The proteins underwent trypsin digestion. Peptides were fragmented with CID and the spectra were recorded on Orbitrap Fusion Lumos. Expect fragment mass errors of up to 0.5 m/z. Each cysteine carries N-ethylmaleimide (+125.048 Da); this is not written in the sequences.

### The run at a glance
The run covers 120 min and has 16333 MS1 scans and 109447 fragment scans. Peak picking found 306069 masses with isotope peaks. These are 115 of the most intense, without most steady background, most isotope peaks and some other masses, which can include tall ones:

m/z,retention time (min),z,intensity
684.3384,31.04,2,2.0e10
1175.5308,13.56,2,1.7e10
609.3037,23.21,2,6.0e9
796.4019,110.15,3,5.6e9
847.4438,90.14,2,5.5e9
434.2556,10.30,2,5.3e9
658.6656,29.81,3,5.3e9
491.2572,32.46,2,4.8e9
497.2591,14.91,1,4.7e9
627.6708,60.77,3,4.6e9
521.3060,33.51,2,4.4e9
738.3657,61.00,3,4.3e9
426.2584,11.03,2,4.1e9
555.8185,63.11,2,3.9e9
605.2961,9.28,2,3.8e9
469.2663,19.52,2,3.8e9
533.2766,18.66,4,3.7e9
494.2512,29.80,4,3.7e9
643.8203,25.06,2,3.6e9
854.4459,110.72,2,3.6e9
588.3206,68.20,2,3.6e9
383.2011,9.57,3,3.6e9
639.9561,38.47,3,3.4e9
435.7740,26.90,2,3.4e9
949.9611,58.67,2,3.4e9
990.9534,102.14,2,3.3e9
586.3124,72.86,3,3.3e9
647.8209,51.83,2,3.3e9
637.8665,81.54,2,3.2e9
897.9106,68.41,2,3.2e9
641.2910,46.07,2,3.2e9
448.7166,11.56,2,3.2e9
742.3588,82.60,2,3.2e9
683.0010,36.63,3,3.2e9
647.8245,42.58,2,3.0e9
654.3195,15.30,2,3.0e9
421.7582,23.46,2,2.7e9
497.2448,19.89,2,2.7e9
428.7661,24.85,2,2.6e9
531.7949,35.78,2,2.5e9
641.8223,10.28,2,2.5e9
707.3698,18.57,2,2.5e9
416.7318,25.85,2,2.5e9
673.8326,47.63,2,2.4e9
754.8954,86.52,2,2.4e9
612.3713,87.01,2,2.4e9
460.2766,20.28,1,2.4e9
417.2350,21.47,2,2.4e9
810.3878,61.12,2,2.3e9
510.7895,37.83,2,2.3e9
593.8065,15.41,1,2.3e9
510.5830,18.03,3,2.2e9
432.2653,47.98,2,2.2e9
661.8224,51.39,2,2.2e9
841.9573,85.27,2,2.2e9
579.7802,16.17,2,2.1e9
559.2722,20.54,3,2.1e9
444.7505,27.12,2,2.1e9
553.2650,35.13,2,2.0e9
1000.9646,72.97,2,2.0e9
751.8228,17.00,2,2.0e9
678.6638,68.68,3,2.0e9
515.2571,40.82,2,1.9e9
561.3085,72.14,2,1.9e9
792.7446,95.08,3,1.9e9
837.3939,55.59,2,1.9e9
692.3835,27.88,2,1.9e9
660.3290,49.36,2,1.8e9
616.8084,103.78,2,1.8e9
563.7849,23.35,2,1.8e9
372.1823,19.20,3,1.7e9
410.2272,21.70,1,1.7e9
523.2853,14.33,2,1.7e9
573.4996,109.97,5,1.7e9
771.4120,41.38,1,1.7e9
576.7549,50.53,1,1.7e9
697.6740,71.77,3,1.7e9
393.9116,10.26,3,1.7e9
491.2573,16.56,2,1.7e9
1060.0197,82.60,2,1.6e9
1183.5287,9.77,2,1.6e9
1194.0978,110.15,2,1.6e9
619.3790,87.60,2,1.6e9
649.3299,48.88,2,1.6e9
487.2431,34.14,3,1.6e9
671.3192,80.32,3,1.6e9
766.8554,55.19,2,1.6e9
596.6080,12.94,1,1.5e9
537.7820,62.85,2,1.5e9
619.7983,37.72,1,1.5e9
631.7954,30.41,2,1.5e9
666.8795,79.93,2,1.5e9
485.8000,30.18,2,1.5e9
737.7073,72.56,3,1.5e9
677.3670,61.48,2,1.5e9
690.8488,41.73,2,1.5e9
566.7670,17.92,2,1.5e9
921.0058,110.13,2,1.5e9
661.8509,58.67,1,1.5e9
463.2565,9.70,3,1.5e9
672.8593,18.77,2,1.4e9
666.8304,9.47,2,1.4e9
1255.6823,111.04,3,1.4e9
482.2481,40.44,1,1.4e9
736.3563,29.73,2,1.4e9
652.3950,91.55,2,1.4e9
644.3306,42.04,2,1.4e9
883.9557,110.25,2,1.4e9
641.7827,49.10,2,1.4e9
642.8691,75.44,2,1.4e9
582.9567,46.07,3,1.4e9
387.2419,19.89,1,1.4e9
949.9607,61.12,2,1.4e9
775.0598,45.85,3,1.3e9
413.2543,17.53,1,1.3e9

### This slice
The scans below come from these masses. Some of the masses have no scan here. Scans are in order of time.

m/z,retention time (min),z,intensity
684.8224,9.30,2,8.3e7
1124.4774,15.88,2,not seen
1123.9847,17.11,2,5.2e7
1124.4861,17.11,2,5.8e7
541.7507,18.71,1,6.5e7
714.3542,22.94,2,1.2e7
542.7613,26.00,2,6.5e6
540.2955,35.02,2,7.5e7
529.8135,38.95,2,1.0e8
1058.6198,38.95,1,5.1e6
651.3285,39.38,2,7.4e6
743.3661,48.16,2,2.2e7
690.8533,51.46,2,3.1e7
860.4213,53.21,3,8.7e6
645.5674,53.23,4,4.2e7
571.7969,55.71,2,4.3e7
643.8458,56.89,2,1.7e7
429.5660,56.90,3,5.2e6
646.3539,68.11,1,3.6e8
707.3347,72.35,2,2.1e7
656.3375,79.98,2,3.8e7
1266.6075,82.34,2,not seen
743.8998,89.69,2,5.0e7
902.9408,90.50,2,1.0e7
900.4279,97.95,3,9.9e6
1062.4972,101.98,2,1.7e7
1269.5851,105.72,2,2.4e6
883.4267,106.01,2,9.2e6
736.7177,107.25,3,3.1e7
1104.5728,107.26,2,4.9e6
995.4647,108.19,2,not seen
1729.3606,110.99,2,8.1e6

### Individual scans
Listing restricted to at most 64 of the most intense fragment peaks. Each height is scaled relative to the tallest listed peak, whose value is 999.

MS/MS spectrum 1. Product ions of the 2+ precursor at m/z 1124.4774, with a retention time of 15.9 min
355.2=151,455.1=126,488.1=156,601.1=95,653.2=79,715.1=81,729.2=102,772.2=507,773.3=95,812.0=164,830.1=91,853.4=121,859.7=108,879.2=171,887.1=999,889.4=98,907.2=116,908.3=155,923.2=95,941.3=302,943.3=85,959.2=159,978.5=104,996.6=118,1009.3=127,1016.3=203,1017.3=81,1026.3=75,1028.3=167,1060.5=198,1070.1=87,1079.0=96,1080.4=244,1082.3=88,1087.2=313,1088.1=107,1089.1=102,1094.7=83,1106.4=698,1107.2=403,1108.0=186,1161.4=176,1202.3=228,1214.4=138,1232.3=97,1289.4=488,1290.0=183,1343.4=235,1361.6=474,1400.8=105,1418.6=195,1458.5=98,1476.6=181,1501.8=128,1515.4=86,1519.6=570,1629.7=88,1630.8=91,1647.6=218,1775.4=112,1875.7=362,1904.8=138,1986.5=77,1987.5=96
Peak assignments: y4 488.1, y6 +NL 715.1, y7 +G 772.2, y8 +N[Deamidated] 887.1, y9 +E 1016.3, y10 +A 1087.2, y11 +D 1202.3, y12 +S 1289.4, y13 +E 1418.6, y14 +T 1519.6, y17 +EQQ 1904.8, b8 729.2, b9 +T 830.1, b10 +E 959.2, b12 +SD 1161.4, b13 +A 1232.3, b14 +E 1361.6, b15 +N[Deamidated] 1476.6, b19 1875.7, y3-H2O 355.2, b6-H2O 455.1, b10-H2O 941.3, b11-H2O 1028.3, b13-H2O 1214.4, b14-H2O 1343.4, b15-H2O 1458.5, b16-H2O 1515.4, b20-H2O 1986.5, b7 or y5 601.1, b17-H2O or y15-H2O 1629.7, y15 or b17 1647.6, y7 iso1 773.3, y9 iso1 1017.3, y10 iso1 1088.1, b20-H2O iso1 1987.5
Candidate peptides:
  GGSAAEQQTESDAEN[Deamidated]GNLDEPK, near certain

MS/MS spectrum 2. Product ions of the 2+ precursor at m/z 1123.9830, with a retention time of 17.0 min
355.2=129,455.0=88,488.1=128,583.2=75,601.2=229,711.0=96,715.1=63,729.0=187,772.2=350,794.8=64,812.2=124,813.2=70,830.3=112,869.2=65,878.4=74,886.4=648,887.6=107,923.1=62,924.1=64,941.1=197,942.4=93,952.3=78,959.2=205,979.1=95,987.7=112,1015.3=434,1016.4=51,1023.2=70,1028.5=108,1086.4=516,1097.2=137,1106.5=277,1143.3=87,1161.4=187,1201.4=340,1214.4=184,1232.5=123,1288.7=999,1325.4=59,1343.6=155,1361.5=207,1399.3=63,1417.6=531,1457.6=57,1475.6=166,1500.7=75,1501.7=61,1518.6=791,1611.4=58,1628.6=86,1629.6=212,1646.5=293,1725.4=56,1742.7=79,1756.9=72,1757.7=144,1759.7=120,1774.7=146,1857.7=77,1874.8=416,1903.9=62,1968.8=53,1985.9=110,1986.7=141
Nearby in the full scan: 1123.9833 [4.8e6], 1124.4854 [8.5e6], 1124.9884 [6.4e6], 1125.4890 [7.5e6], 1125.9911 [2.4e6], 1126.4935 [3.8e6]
Relative to scan 1, the neutral mass is about 0.99 Da lighter. The peaks in common include that scan's b9, b10, b12, b13, b14, y4, y6 and y7.
Peak assignments: y4 488.1, y6 +NL 715.1, y7 +G 772.2, y8 +N 886.4, y9 +E 1015.3, y10 +A 1086.4, y11 +D 1201.4, y12 +S 1288.7, y13 +E 1417.6, y14 +T 1518.6, y16 +QQ 1774.7, y17 +E 1903.9, y17^2 952.3, y18^2 +A 987.7, b8 729.0, b9 +T 830.3, b10 +E 959.2, b12 +SD 1161.4, b13 +A 1232.5, b14 +E 1361.5, b15 +N 1475.6, b18 +GNL 1759.7, b19 +D 1874.8, y3-H2O 355.2, y8-NH3 869.2, y14-H2O 1500.7, y16-H2O 1756.9, y16-NH3 1757.7, y18-H2O^2 979.1, b6-H2O 455.0, b8-H2O 711.0, b9-H2O 812.2, b10-NH3 942.4, b11-H2O 1028.5, b12-H2O 1143.3, b13-H2O 1214.4, b14-H2O 1343.6, b15-H2O 1457.6, b18-NH3 1742.7, b19-NH3 1857.7, b20-H2O 1985.9, b7 or y5 601.2, b17-H2O or y15-H2O 1628.6, b17-NH3 or y15-NH3 1629.6, b17 or y15 1646.5, y9 iso1 1016.4, y14-H2O iso1 1501.7
Candidate peptides:
  GGSAAEQQTESDAENGNLDEPK, near certain

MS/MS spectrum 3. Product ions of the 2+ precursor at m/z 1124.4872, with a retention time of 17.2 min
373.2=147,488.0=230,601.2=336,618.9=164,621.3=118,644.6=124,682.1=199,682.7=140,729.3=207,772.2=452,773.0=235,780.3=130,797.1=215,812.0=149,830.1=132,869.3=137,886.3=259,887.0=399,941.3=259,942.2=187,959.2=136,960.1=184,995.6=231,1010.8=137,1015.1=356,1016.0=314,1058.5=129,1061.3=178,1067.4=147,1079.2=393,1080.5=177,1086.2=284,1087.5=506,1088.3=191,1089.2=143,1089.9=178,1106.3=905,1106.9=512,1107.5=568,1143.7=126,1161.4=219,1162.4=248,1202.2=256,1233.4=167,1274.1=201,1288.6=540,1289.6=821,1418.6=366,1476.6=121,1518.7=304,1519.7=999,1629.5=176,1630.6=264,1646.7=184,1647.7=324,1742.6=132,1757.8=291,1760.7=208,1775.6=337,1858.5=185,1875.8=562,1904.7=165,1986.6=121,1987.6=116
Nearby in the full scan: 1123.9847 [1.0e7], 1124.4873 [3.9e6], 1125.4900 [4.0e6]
Same precursor as scan 1. Shared peaks include scan 1's b19, y4, y7, y10, y12, y13, y14 and y17.
Peak assignments: y3 +EPK 373.2, y4 +D 488.0, y7 +GNL 772.2, y10 +AEN[Deamidated] 1087.5, y12 +SD 1289.6, y13 +E 1418.6, y14 +T 1519.7, y15 +Q 1647.7, y16 +Q 1775.6, y17 +E 1904.7, y20^2 +SAA 1067.4, b8 729.3, b9 +T 830.1, b10 +E 959.2, b12 +SD 1161.4, b15 +AEN[Deamidated] 1476.6, b18 +GNL 1760.7, b19 +D 1875.8, y8-H2O 869.3, y16-H2O 1757.8, y19-H2O^2 1015.1, y20-H2O^2 1058.5, b10-H2O 941.3, b18-H2O 1742.6, b20-H2O 1986.6, y5 or b7 601.2, b17-H2O or y15-H2O 1629.5, b17-NH3 or y15-NH3 1630.6, y7 iso1 773.0, b10-H2O iso1 942.2, y10 iso1 1088.3, b20-H2O iso1 1987.6
Candidate peptides:
  GGSAAEQQTESDAEN[Deamidated]GNLDEPK, very likely

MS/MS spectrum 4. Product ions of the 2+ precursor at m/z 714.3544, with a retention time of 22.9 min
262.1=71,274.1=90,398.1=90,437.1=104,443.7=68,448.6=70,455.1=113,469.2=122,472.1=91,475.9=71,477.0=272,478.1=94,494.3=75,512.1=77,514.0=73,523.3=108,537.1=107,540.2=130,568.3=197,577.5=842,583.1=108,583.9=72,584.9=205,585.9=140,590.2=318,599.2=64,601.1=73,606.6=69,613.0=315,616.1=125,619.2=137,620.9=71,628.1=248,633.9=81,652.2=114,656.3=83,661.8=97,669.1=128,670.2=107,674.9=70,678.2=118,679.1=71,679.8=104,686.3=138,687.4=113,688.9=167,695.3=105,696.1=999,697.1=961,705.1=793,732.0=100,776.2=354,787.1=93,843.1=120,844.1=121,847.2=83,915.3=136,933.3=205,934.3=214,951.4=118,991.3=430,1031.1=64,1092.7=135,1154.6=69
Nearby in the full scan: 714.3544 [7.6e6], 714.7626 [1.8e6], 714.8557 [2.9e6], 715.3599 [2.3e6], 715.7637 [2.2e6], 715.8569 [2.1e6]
Peak assignments: y2 +DK 262.1, y4 +NT 477.0, y5 +L 590.2, y6 +V 688.9, y7 +S 776.2, y8 +A 847.2, y9 +S 934.3, y10 +G 991.3, y12^2 +YT 628.1, b4 437.1, b7 +GSA 652.2, b10 +SVL 951.4, b5-H2O 475.9, b10-H2O 933.3, p-H2O^2 705.1, y4 iso1 478.1
Candidate peptides:
  ATYTGSASVLNTDK, near certain

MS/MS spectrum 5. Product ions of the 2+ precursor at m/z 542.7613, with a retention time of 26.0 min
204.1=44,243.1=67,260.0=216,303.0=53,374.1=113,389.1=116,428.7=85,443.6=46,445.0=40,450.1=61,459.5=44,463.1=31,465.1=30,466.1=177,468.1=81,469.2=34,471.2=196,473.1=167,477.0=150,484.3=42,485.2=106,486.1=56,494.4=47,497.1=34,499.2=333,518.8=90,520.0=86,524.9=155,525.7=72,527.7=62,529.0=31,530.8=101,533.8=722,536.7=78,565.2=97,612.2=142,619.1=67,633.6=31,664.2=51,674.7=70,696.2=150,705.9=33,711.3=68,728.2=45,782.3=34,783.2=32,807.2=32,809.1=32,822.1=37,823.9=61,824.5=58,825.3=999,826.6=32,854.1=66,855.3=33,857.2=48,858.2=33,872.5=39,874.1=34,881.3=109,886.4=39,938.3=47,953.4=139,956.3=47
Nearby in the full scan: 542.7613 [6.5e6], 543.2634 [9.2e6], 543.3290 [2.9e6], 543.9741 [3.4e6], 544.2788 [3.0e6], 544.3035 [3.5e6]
Peak assignments: y2 +GK 204.1, y3 +V 303.0, y4 +Y 466.1, y5 +V 565.2, y6 +M 696.2, y7 +E 825.3, y8 +Q 953.4, y8^2 477.0, b2 +MQ 260.0, b3 +E 389.1, b4 +M 520.0, b5 +V 619.1, b6 +Y 782.3, b7 +V 881.3, b8 +G 938.3, b2-NH3 243.1, p-H2O^2 533.8
Candidate peptides:
  MQEMVYVGK, near certain

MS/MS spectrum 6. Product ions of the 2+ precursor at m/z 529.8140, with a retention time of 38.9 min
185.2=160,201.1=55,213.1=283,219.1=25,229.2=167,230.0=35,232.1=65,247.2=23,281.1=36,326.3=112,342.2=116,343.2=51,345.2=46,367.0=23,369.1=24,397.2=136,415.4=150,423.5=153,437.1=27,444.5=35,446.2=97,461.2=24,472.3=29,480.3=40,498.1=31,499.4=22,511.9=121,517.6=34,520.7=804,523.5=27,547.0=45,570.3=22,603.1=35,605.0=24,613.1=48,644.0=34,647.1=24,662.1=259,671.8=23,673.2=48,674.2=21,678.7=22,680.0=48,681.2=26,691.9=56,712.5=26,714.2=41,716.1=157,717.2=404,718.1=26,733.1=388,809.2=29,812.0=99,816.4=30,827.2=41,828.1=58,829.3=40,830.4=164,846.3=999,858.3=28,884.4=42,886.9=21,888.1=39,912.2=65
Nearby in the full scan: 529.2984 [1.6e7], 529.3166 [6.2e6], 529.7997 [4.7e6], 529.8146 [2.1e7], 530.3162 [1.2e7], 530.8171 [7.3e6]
Peak assignments: y2 +GR 232.1, y3 +I 345.2, y4 +T 446.2, y6 +DT 662.1, y7 +A 733.1, y8 +I 846.3, y8^2 423.5, b2 +VI 213.1, b3 +I 326.3, b4 +A 397.2, b6 +DT 613.1, b7 +T 714.2, b9 +IG 884.4, a2 185.2, a4 369.1, p-H2O^2 520.7
Candidate peptides:
  VIIADTTIGR, near certain

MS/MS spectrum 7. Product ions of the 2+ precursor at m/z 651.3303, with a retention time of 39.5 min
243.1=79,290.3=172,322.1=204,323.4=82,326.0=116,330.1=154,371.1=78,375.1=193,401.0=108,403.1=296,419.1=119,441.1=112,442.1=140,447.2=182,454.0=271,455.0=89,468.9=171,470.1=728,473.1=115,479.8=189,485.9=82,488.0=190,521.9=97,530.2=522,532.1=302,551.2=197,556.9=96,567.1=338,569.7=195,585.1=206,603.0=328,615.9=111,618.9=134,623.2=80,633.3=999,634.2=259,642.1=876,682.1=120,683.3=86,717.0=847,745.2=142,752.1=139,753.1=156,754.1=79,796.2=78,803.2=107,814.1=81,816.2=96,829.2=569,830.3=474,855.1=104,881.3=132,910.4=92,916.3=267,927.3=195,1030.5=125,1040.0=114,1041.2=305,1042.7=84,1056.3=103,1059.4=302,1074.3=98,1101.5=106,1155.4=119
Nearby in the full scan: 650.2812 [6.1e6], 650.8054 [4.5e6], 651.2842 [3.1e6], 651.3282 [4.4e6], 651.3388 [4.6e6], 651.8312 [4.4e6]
Peak assignments: y3 +EAR 375.1, y4 +L 488.0, y7 +PLM 829.2, y8 +S 916.3, y10 +AN 1101.5, y10^2 551.2, y11^2 +E 615.9, b5 473.1, b8 +PLM 814.1, b9 +L 927.3, b10 +E 1056.3, y4-H2O 470.1, b8-H2O 796.2, p-H2O^2 642.1
Candidate peptides:
  AEANSPLMLEAR, near certain

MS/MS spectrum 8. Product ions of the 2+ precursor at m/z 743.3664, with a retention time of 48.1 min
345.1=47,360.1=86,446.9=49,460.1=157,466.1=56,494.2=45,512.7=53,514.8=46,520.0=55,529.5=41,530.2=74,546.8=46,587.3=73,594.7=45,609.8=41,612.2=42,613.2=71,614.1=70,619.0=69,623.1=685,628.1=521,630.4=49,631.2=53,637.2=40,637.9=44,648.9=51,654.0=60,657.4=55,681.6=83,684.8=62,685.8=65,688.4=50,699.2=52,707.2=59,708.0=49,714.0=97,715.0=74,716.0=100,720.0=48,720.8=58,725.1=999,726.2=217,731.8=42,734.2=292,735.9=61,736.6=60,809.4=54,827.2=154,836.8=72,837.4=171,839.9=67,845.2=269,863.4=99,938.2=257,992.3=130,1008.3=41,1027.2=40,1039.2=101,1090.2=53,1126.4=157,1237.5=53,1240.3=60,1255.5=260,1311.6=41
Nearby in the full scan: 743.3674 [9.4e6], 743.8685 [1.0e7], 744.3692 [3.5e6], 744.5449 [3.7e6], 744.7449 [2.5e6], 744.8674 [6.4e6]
Peak assignments: y3 +VAR 345.1, y4 +D 460.1, y5 +Y 623.1, y7 +TI 837.4, y8 +T 938.2, y9 +T 1039.2, y10 +S 1126.4, y11 +E 1255.5, y11^2 628.1, b3 +MVE 360.1, b4 +S 446.9, b8 863.4, b12 1311.6, y11-H2O 1237.5, b5-H2O 530.2, b6-H2O 631.2, b8-H2O 845.2, b9-H2O 1008.3, p-H2O^2 734.2
Candidate peptides:
  MVESTTTIYDVAR, near certain

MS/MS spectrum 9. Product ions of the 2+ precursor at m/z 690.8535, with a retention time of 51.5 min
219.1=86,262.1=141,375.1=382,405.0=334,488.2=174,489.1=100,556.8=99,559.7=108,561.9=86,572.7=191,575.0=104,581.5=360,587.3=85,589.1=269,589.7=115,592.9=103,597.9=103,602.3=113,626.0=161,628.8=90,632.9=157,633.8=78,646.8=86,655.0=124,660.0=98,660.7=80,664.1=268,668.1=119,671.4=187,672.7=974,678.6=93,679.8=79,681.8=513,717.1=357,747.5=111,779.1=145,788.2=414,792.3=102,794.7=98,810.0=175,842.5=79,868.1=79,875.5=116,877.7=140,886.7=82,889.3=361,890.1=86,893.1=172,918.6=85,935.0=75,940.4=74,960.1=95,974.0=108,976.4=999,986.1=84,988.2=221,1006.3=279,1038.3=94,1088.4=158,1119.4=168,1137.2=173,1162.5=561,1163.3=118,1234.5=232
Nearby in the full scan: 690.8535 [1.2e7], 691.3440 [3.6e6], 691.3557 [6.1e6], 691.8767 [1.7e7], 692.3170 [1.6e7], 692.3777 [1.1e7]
Peak assignments: y2 +DK 262.1, y3 +L 375.1, y4 +L 488.2, y5 +T 589.1, y6 +Q 717.1, y7 +A 788.2, y8 +T 889.3, y9 +S 976.4, y11 +GE 1162.5, y11^2 581.5, b4 405.0, b7 +STA 664.1, b8 +Q 792.3, b9 +T 893.1, b10 +L 1006.3, b11 +L 1119.4, b12 +D 1234.5, y10-NH3 1088.4, b6-H2O 575.0, p-H2O^2 681.8, y8 iso1 890.1, y11 iso1 1163.3
Candidate peptides:
  AFGESTAQTLLDK, near certain

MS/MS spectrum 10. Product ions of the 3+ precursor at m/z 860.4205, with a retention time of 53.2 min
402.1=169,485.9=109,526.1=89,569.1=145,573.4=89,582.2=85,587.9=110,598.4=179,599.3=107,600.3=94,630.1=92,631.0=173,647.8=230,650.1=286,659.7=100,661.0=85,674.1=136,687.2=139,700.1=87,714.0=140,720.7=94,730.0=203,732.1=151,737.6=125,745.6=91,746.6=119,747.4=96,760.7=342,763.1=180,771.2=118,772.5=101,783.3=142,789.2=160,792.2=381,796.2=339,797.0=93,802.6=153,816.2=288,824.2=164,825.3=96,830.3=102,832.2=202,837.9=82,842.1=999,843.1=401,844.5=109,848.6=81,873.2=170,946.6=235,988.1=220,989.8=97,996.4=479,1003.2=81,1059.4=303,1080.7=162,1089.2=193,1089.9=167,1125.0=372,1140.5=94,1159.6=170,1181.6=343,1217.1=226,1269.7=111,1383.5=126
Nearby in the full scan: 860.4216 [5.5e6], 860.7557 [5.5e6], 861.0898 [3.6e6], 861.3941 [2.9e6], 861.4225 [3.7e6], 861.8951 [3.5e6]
Peak assignments: y4 402.1, y7 +IGD 687.2, y8 +E 816.2, y9 +G 873.2, y11 +AD 1059.4, y16^2 792.2, b4 569.1, b8 996.4, b12 1383.5, b14^2 +HA 796.2, b17^2 +DGE 946.6, b18^2 +I 1003.2, b20^2 +GD 1089.2, b21^2 +A 1125.0, b22^2 +I 1181.6, b23^2 +A 1217.1, b13^2 or y22^3 760.7, b10 or y22^2 1140.5
Candidate peptides:
  LWLRPNTDGSENHADGEIGDAIAK, near certain

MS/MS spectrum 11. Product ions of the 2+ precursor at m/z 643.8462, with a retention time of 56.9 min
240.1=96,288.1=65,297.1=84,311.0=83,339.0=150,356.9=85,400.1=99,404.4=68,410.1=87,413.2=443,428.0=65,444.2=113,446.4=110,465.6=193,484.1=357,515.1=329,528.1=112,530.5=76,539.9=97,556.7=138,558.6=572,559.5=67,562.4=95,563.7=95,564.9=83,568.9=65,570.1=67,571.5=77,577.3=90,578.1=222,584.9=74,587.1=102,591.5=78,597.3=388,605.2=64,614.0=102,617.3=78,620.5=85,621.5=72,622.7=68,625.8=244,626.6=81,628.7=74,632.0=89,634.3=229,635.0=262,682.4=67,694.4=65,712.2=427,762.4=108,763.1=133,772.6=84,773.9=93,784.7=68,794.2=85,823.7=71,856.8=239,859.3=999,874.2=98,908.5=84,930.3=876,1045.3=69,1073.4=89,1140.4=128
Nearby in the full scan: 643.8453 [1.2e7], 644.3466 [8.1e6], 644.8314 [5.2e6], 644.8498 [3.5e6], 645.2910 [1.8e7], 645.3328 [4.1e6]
Peak assignments: y3 +THR 413.2, y4 +A 484.1, y5 +L 597.3, y6 +D 712.2, y7 +F 859.3, y8 +A 930.3, y8^2 465.6, y9^2 +V 515.1, y10^2 +S 558.6, b5 428.0, b9 874.2, y6-H2O 694.4, b3-H2O 240.1, b4-H2O 339.0, b5-H2O 410.1, a5 400.1, b4 or y6^2 356.9
Candidate peptides:
  GLSVAFDLATHR, near certain

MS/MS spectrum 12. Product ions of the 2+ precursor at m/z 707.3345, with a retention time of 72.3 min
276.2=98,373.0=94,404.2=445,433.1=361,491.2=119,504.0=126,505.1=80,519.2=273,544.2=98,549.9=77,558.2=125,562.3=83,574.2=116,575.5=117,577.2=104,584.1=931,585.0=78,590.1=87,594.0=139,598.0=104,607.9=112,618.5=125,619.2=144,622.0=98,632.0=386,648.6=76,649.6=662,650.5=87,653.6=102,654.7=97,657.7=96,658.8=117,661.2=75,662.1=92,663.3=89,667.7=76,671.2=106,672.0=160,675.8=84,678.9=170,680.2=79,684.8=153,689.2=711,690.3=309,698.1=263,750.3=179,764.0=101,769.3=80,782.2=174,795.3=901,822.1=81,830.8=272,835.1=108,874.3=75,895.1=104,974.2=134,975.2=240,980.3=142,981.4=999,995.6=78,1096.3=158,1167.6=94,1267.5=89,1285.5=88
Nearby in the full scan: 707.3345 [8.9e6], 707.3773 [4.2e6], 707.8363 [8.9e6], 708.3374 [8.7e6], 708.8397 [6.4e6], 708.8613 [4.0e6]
Peak assignments: y3 +TRK 404.2, y4 +D 519.2, y6 +YL 795.3, y7 +W 981.4, y7^2 491.2, y8 +W 1167.6, y8^2 584.1, y9^2 +M 649.6, b3 +DMW 433.1, b4 +W 619.2, b5 +Y 782.2, b9 1267.5, p-H2O^2 698.1
Candidate peptides:
  DMWWYLDTRK, near certain

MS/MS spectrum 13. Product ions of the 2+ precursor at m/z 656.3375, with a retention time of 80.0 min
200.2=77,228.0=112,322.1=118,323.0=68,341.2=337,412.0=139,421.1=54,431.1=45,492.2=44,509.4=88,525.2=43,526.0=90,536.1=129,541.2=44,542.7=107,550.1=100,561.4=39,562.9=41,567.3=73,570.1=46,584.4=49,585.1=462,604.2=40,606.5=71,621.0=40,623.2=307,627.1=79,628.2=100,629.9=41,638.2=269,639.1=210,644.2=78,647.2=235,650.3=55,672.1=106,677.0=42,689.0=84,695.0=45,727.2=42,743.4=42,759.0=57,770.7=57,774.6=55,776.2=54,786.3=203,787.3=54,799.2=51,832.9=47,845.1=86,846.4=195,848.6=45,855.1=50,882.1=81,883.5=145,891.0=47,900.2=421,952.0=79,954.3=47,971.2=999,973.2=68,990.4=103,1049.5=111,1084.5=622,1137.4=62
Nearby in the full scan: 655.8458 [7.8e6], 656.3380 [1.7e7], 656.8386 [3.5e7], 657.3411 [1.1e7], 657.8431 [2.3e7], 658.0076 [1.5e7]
Peak assignments: -
Candidate peptides: no peptide assigned

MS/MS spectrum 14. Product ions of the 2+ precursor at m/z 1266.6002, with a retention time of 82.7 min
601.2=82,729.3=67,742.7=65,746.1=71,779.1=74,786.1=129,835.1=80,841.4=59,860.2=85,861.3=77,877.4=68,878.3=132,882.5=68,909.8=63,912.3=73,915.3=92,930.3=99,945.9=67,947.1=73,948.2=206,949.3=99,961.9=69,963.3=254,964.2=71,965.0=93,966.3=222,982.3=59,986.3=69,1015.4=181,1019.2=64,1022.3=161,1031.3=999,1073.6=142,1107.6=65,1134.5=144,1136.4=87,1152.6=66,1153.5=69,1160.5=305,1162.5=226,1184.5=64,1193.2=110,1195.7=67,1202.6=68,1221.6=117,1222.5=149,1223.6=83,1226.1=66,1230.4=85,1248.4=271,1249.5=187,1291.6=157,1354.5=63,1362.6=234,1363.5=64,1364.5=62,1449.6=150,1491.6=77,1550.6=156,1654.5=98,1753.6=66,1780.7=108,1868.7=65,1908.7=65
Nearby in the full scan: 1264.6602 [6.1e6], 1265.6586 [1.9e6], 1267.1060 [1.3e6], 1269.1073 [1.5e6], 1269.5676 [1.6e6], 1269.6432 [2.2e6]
Peak assignments: y5 601.2, y6 +Q 729.3, y8 +EG 915.3, y10 +SA 1073.6, y11 +S 1160.5, y12 +M 1291.6, y13 +A 1362.6, y14 +S 1449.6, y15 +T 1550.6, y17 +TE 1780.7, y19 +GA 1908.7, y23^2 1193.2, b9 982.3, y19-H2O^2 945.9, b13-H2O 1354.5, y13 iso1 1363.5
Candidate peptides:
  FYAIEGATETSAMSSAEGQVQNLK, near certain

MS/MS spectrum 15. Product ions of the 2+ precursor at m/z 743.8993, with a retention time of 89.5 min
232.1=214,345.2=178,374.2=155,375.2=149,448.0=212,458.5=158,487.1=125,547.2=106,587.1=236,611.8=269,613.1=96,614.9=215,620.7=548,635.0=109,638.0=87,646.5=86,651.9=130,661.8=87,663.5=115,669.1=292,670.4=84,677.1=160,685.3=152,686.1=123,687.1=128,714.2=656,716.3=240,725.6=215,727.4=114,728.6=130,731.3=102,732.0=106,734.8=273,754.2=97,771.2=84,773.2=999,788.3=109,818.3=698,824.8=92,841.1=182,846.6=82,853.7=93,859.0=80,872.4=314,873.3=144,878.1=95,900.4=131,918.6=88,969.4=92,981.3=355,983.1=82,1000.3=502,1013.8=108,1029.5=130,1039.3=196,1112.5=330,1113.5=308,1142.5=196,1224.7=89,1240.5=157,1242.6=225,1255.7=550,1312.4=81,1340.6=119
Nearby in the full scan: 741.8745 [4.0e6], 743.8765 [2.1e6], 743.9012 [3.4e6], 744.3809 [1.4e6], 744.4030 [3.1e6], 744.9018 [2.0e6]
Peak assignments: y2 +GR 232.1, y3 +I 345.2, y6 +EEL 716.3, y7 +G 773.2, y8 +V 872.4, y9 +Q 1000.3, y10 +I 1113.5, y11 +E 1242.6, b3 +IME 374.2, b4 +I 487.1, b6 +QV 714.2, b7 +G 771.2, b8 +E 900.4, b9 +E 1029.5, b10 +L 1142.5, b11 +I 1255.7, b12 +G 1312.4, b7-NH3 754.2, y5 or a5 587.1, p-H2O^2 734.8, y8 iso1 873.3
Candidate peptides:
  IMEIQVGEELIGR, near certain

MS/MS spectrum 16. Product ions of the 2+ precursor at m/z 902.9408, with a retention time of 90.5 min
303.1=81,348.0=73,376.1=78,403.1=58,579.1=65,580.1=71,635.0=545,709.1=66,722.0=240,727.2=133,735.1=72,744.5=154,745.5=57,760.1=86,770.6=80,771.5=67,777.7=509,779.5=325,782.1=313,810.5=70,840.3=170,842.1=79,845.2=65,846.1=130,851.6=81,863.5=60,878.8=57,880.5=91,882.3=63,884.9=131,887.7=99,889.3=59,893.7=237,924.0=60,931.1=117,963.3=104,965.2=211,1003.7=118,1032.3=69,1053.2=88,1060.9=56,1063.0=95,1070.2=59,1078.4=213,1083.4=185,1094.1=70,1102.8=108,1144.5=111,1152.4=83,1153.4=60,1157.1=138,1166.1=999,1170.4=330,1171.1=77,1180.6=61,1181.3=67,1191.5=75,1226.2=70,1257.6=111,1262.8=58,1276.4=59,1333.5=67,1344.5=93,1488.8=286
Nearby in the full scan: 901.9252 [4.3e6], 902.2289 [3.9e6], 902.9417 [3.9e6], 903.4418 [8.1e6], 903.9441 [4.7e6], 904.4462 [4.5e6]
Peak assignments: y4 635.0, y7 +NES 965.2, y8 +L 1078.4, y9 +L 1191.5, y11 +AA 1333.5, b8 727.2, b9 +L 840.3, b11 +NE 1083.4, b12 +S 1170.4, b8-H2O 709.1, b12-H2O 1152.4, p-H2O^2 893.7
Candidate peptides:
  ALESAAALLNESPYCK, near certain

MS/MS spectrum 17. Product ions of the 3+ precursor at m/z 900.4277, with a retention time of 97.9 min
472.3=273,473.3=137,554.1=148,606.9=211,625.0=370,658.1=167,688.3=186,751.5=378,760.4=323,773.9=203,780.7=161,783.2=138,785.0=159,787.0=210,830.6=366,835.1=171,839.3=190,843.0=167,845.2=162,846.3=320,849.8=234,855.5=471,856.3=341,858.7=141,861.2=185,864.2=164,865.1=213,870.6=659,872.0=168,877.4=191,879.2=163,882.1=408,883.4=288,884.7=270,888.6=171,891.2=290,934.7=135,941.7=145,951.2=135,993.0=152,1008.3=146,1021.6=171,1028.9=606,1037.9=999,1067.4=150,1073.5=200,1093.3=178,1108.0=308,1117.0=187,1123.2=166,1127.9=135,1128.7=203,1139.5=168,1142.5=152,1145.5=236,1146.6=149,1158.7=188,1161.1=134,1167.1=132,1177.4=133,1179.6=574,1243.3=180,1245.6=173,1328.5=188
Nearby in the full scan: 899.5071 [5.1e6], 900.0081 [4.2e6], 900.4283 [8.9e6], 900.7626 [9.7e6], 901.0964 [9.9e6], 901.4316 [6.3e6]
Peak assignments: y12 1179.6, y17^2 830.6, y20^2 +PMW 1037.9, y21^2 +A 1073.5, y22^2 +S 1117.0, b4 554.1, b5 +A 625.0, b18^2 1008.3, b20^2 +GI 1093.3, b24^3 870.6
Candidate peptides:
  CHTSAPMWLSGSHPILGDGIVSHTA, very likely

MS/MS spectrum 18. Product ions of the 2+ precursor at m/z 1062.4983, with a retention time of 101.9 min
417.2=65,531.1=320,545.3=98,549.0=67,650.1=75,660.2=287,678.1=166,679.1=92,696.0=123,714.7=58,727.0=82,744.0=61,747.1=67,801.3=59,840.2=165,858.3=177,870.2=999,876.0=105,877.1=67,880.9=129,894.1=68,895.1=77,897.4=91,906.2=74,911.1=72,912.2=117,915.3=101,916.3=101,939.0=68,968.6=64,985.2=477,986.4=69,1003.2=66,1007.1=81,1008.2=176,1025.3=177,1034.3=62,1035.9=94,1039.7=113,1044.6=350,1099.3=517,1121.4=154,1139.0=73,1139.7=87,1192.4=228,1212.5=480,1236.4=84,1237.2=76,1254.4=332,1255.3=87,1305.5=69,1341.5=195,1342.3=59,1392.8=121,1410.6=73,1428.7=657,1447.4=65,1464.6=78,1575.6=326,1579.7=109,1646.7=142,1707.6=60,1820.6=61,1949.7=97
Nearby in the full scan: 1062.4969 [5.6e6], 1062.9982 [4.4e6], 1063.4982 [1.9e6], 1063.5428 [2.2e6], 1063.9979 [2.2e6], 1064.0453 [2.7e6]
Peak assignments: y3 +LER 417.2, y4 +Q 545.3, y5 +D 660.2, y7 +PI 870.2, y8 +D 985.2, y9 +N 1099.3, y10 +L 1212.5, y11 +E 1341.5, y12 +S 1428.7, y12^2 714.7, y13 +F 1575.6, y14 +A 1646.7, y15^2 +N 880.9, y16^2 +A 916.3, b5 549.0, b8 +FSE 912.2, b9 +L 1025.3, b11 +ND 1254.4, b13 +PI 1464.6, b14 +D 1579.7, b15 +Q 1707.6, b16 +L 1820.6, b17 +E 1949.7, y12-H2O 1410.6, b5-H2O 531.1, b6-H2O 678.1, b8-H2O 894.1, b8-NH3 895.1, b10-H2O 1121.4, b11-H2O 1236.4, b13-NH3 1447.4, y8 iso1 986.4, b11-H2O iso1 1237.2, b11 iso1 1255.3, y11 iso1 1342.3
Candidate peptides:
  EYANAFSELNDPIDQLER, near certain

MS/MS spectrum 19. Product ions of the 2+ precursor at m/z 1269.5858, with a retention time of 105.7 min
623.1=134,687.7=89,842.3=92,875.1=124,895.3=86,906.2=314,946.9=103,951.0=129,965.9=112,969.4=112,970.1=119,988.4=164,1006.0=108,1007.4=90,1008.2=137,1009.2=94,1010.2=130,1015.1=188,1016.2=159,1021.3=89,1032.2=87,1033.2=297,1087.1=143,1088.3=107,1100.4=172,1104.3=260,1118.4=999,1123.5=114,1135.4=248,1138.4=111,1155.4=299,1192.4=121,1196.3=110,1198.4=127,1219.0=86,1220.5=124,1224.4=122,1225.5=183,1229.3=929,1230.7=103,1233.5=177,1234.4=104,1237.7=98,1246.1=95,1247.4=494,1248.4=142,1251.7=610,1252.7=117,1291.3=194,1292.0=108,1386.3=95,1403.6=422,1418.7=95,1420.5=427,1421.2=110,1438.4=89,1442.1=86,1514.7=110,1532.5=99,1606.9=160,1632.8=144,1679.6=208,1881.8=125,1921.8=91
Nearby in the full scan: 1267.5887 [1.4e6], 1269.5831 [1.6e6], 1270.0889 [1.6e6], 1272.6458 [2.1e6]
Peak assignments: y5 623.1, y8 +PSV 906.2, y9 +D 1021.3, y10 +P 1118.4, y11 +E 1247.4, y13 +GV 1403.6, y14 +E 1532.5, y15 +F 1679.6, y17 +EL 1921.8, b10 1135.4, b11 +G 1192.4, b12 +V 1291.3, b13 +E 1420.5, b15 +PD 1632.8, y10-H2O 1100.4, b9-H2O 988.4, y11 iso1 1248.4
Candidate peptides:
  EAGMEVELFEGVEPDPSVETVM[Oxidation]K, very likely

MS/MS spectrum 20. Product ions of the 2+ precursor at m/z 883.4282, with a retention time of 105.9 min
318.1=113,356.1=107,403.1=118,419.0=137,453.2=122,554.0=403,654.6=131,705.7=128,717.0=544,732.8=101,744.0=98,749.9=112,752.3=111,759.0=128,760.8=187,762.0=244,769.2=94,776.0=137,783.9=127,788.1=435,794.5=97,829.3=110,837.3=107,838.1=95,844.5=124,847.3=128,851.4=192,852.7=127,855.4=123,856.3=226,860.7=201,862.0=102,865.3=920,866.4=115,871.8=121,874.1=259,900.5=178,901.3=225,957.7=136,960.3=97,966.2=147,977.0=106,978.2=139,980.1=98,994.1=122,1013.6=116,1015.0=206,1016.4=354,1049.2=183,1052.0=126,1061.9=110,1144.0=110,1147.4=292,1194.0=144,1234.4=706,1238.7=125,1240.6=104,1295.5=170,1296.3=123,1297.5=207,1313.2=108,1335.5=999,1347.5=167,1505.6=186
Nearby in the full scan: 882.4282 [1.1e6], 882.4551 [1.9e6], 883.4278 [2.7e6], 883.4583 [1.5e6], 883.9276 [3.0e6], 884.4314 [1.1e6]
Peak assignments: y3 +YDR 453.2, y4 +T 554.0, y5 +Y 717.0, y6 +A 788.1, y7 +L 901.3, y8 +D 1016.4, y9 +M 1147.4, y10 +S 1234.4, y11 +T 1335.5, y13 +GI 1505.6, b3 +FLG 318.1, b8 865.3, b8-H2O 847.3, b9-H2O 960.3, b12-H2O 1295.5, a4 403.1, a8 837.3, b8 iso1 866.4, b12-H2O iso1 1296.3
Candidate peptides:
  FLGITSMDLAYTYDR, near certain

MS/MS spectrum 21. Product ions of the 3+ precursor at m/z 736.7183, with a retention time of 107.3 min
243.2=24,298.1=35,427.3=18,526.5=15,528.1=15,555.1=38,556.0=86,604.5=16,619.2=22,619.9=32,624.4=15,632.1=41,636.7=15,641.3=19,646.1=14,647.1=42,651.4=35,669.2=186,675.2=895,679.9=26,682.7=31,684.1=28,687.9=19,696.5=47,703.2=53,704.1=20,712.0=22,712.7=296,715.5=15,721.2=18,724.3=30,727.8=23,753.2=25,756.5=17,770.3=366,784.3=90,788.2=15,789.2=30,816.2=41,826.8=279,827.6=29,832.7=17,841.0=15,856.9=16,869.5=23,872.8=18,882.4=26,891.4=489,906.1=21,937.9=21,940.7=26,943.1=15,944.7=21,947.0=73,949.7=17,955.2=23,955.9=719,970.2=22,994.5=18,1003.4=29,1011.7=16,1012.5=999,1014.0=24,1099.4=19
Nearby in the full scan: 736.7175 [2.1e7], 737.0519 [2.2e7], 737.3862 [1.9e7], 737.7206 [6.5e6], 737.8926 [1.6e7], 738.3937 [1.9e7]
Peak assignments: y6 632.1, y7 +A 703.2, y12^2 619.9, y14^2 +GE 712.7, y15^2 +D 770.3, y16^2 +L 826.8, y17^2 +E 891.4, y18^2 +E 955.9, y19^2 +I 1012.5, b3 +AII 298.1, b5 +EE 556.0, b6 +L 669.2, b7 +D 784.3, b9 +GE 970.2, b12^2 +EGH 647.1, b14^2 +VI 753.2, y19^3 or y13-H2O^2 675.2, y7 iso1 704.1
Candidate peptides:
  AIIEELDGEEGHVIASVIADK, near certain

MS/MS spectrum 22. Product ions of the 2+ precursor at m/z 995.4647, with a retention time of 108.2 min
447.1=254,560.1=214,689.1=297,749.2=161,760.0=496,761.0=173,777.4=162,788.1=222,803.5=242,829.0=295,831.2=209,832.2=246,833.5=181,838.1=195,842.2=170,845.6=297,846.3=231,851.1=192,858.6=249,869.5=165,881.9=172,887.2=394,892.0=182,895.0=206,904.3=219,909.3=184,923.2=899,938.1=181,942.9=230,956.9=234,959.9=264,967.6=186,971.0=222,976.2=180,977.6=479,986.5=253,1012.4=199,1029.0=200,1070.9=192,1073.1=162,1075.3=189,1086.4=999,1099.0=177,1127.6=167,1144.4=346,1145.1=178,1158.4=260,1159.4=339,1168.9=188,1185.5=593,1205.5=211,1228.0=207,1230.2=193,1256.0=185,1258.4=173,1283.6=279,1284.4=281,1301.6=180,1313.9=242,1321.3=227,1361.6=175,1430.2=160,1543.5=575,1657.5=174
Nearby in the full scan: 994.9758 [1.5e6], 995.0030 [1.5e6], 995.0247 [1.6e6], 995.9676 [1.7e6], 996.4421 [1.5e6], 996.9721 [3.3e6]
Peak assignments: y4 560.1, y5 +E 689.1, y6 +A 760.0, y7 +Y 923.2, y8 +Y 1086.4, y9 +V 1185.5, y13^2 829.0, y15^2 +FD 959.9, b8 904.3, b10 +YY 1230.2, b14 1657.5, b7-NH3 788.1, b8-NH3 887.2, b11-NH3 1284.4, y3 or b4 447.1, y12 or b13 1543.5, p-H2O^2 986.5, y6 iso1 761.0
Candidate peptides:
  AFDIDNEVYYAEINWK, near certain

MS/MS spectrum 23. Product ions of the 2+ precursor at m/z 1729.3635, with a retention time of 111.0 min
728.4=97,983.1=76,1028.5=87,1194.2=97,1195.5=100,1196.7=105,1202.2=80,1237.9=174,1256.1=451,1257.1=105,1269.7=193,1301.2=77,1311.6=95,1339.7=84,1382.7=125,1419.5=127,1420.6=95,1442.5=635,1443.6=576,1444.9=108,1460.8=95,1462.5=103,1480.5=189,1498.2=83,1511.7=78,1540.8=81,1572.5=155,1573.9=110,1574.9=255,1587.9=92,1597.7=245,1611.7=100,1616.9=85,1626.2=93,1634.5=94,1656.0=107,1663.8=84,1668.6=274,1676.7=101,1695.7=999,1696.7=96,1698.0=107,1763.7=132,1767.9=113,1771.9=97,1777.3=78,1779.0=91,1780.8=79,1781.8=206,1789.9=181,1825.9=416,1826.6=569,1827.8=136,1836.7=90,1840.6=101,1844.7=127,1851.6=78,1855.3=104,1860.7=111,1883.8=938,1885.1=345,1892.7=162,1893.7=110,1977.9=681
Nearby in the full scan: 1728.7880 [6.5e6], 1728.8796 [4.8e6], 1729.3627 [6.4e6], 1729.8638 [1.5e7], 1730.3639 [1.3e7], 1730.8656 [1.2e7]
Peak assignments: y6 728.4, y9 +NGE 1028.5, y12 +GAL 1269.7, y13 +L 1382.7, y15 +SA 1540.8, y16 +G 1597.7, y17 +A 1668.6, y18 +I 1781.8, y20 +PV 1977.9, y26^2 1311.6, b8 983.1, b13 1480.5, b15 +PV 1676.7, b16 +I 1789.9, b17 +A 1860.7, y11-NH3 1195.5, y18-H2O 1763.7, b13-H2O 1462.5
Candidate peptides:
  DLLSEYDFPGDDIPVIAGSALGALNGEPQWVAK, very likely

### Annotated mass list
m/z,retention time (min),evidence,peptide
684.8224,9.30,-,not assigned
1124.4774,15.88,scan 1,GGSAAEQQTESDAEN[Deamidated]GNLDEPK
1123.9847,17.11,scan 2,GGSAAEQQTESDAENGNLDEPK
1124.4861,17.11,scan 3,GGSAAEQQTESDAEN[Deamidated]GNLDEPK
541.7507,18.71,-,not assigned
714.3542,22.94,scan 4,ATYTGSASVLNTDK
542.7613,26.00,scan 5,MQEMVYVGK
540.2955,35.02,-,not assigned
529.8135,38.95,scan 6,VIIADTTIGR
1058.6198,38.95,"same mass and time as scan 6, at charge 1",VIIADTTIGR
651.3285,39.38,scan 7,AEANSPLMLEAR
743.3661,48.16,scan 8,MVESTTTIYDVAR
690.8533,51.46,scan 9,AFGESTAQTLLDK
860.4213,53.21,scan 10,LWLRPNTDGSENHADGEIGDAIAK
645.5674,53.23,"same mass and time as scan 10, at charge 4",LWLRPNTDGSENHADGEIGDAIAK
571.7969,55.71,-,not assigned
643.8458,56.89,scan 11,GLSVAFDLATHR
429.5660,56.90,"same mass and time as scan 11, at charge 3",GLSVAFDLATHR
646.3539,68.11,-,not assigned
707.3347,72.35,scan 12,DMWWYLDTRK
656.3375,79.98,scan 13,not assigned
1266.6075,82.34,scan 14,FYAIEGATETSAMSSAEGQVQNLK
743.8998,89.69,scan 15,IMEIQVGEELIGR
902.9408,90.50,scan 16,ALESAAALLNESPYCK
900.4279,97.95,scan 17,CHTSAPMWLSGSHPILGDGIVSHTA
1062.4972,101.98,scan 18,EYANAFSELNDPIDQLER
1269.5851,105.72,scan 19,EAGMEVELFEGVEPDPSVETVM[Oxidation]K
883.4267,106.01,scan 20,FLGITSMDLAYTYDR
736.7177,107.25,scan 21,AIIEELDGEEGHVIASVIADK
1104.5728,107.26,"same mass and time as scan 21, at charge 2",AIIEELDGEEGHVIASVIADK
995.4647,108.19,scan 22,AFDIDNEVYYAEINWK
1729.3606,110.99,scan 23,DLLSEYDFPGDDIPVIAGSALGALNGEPQWVAK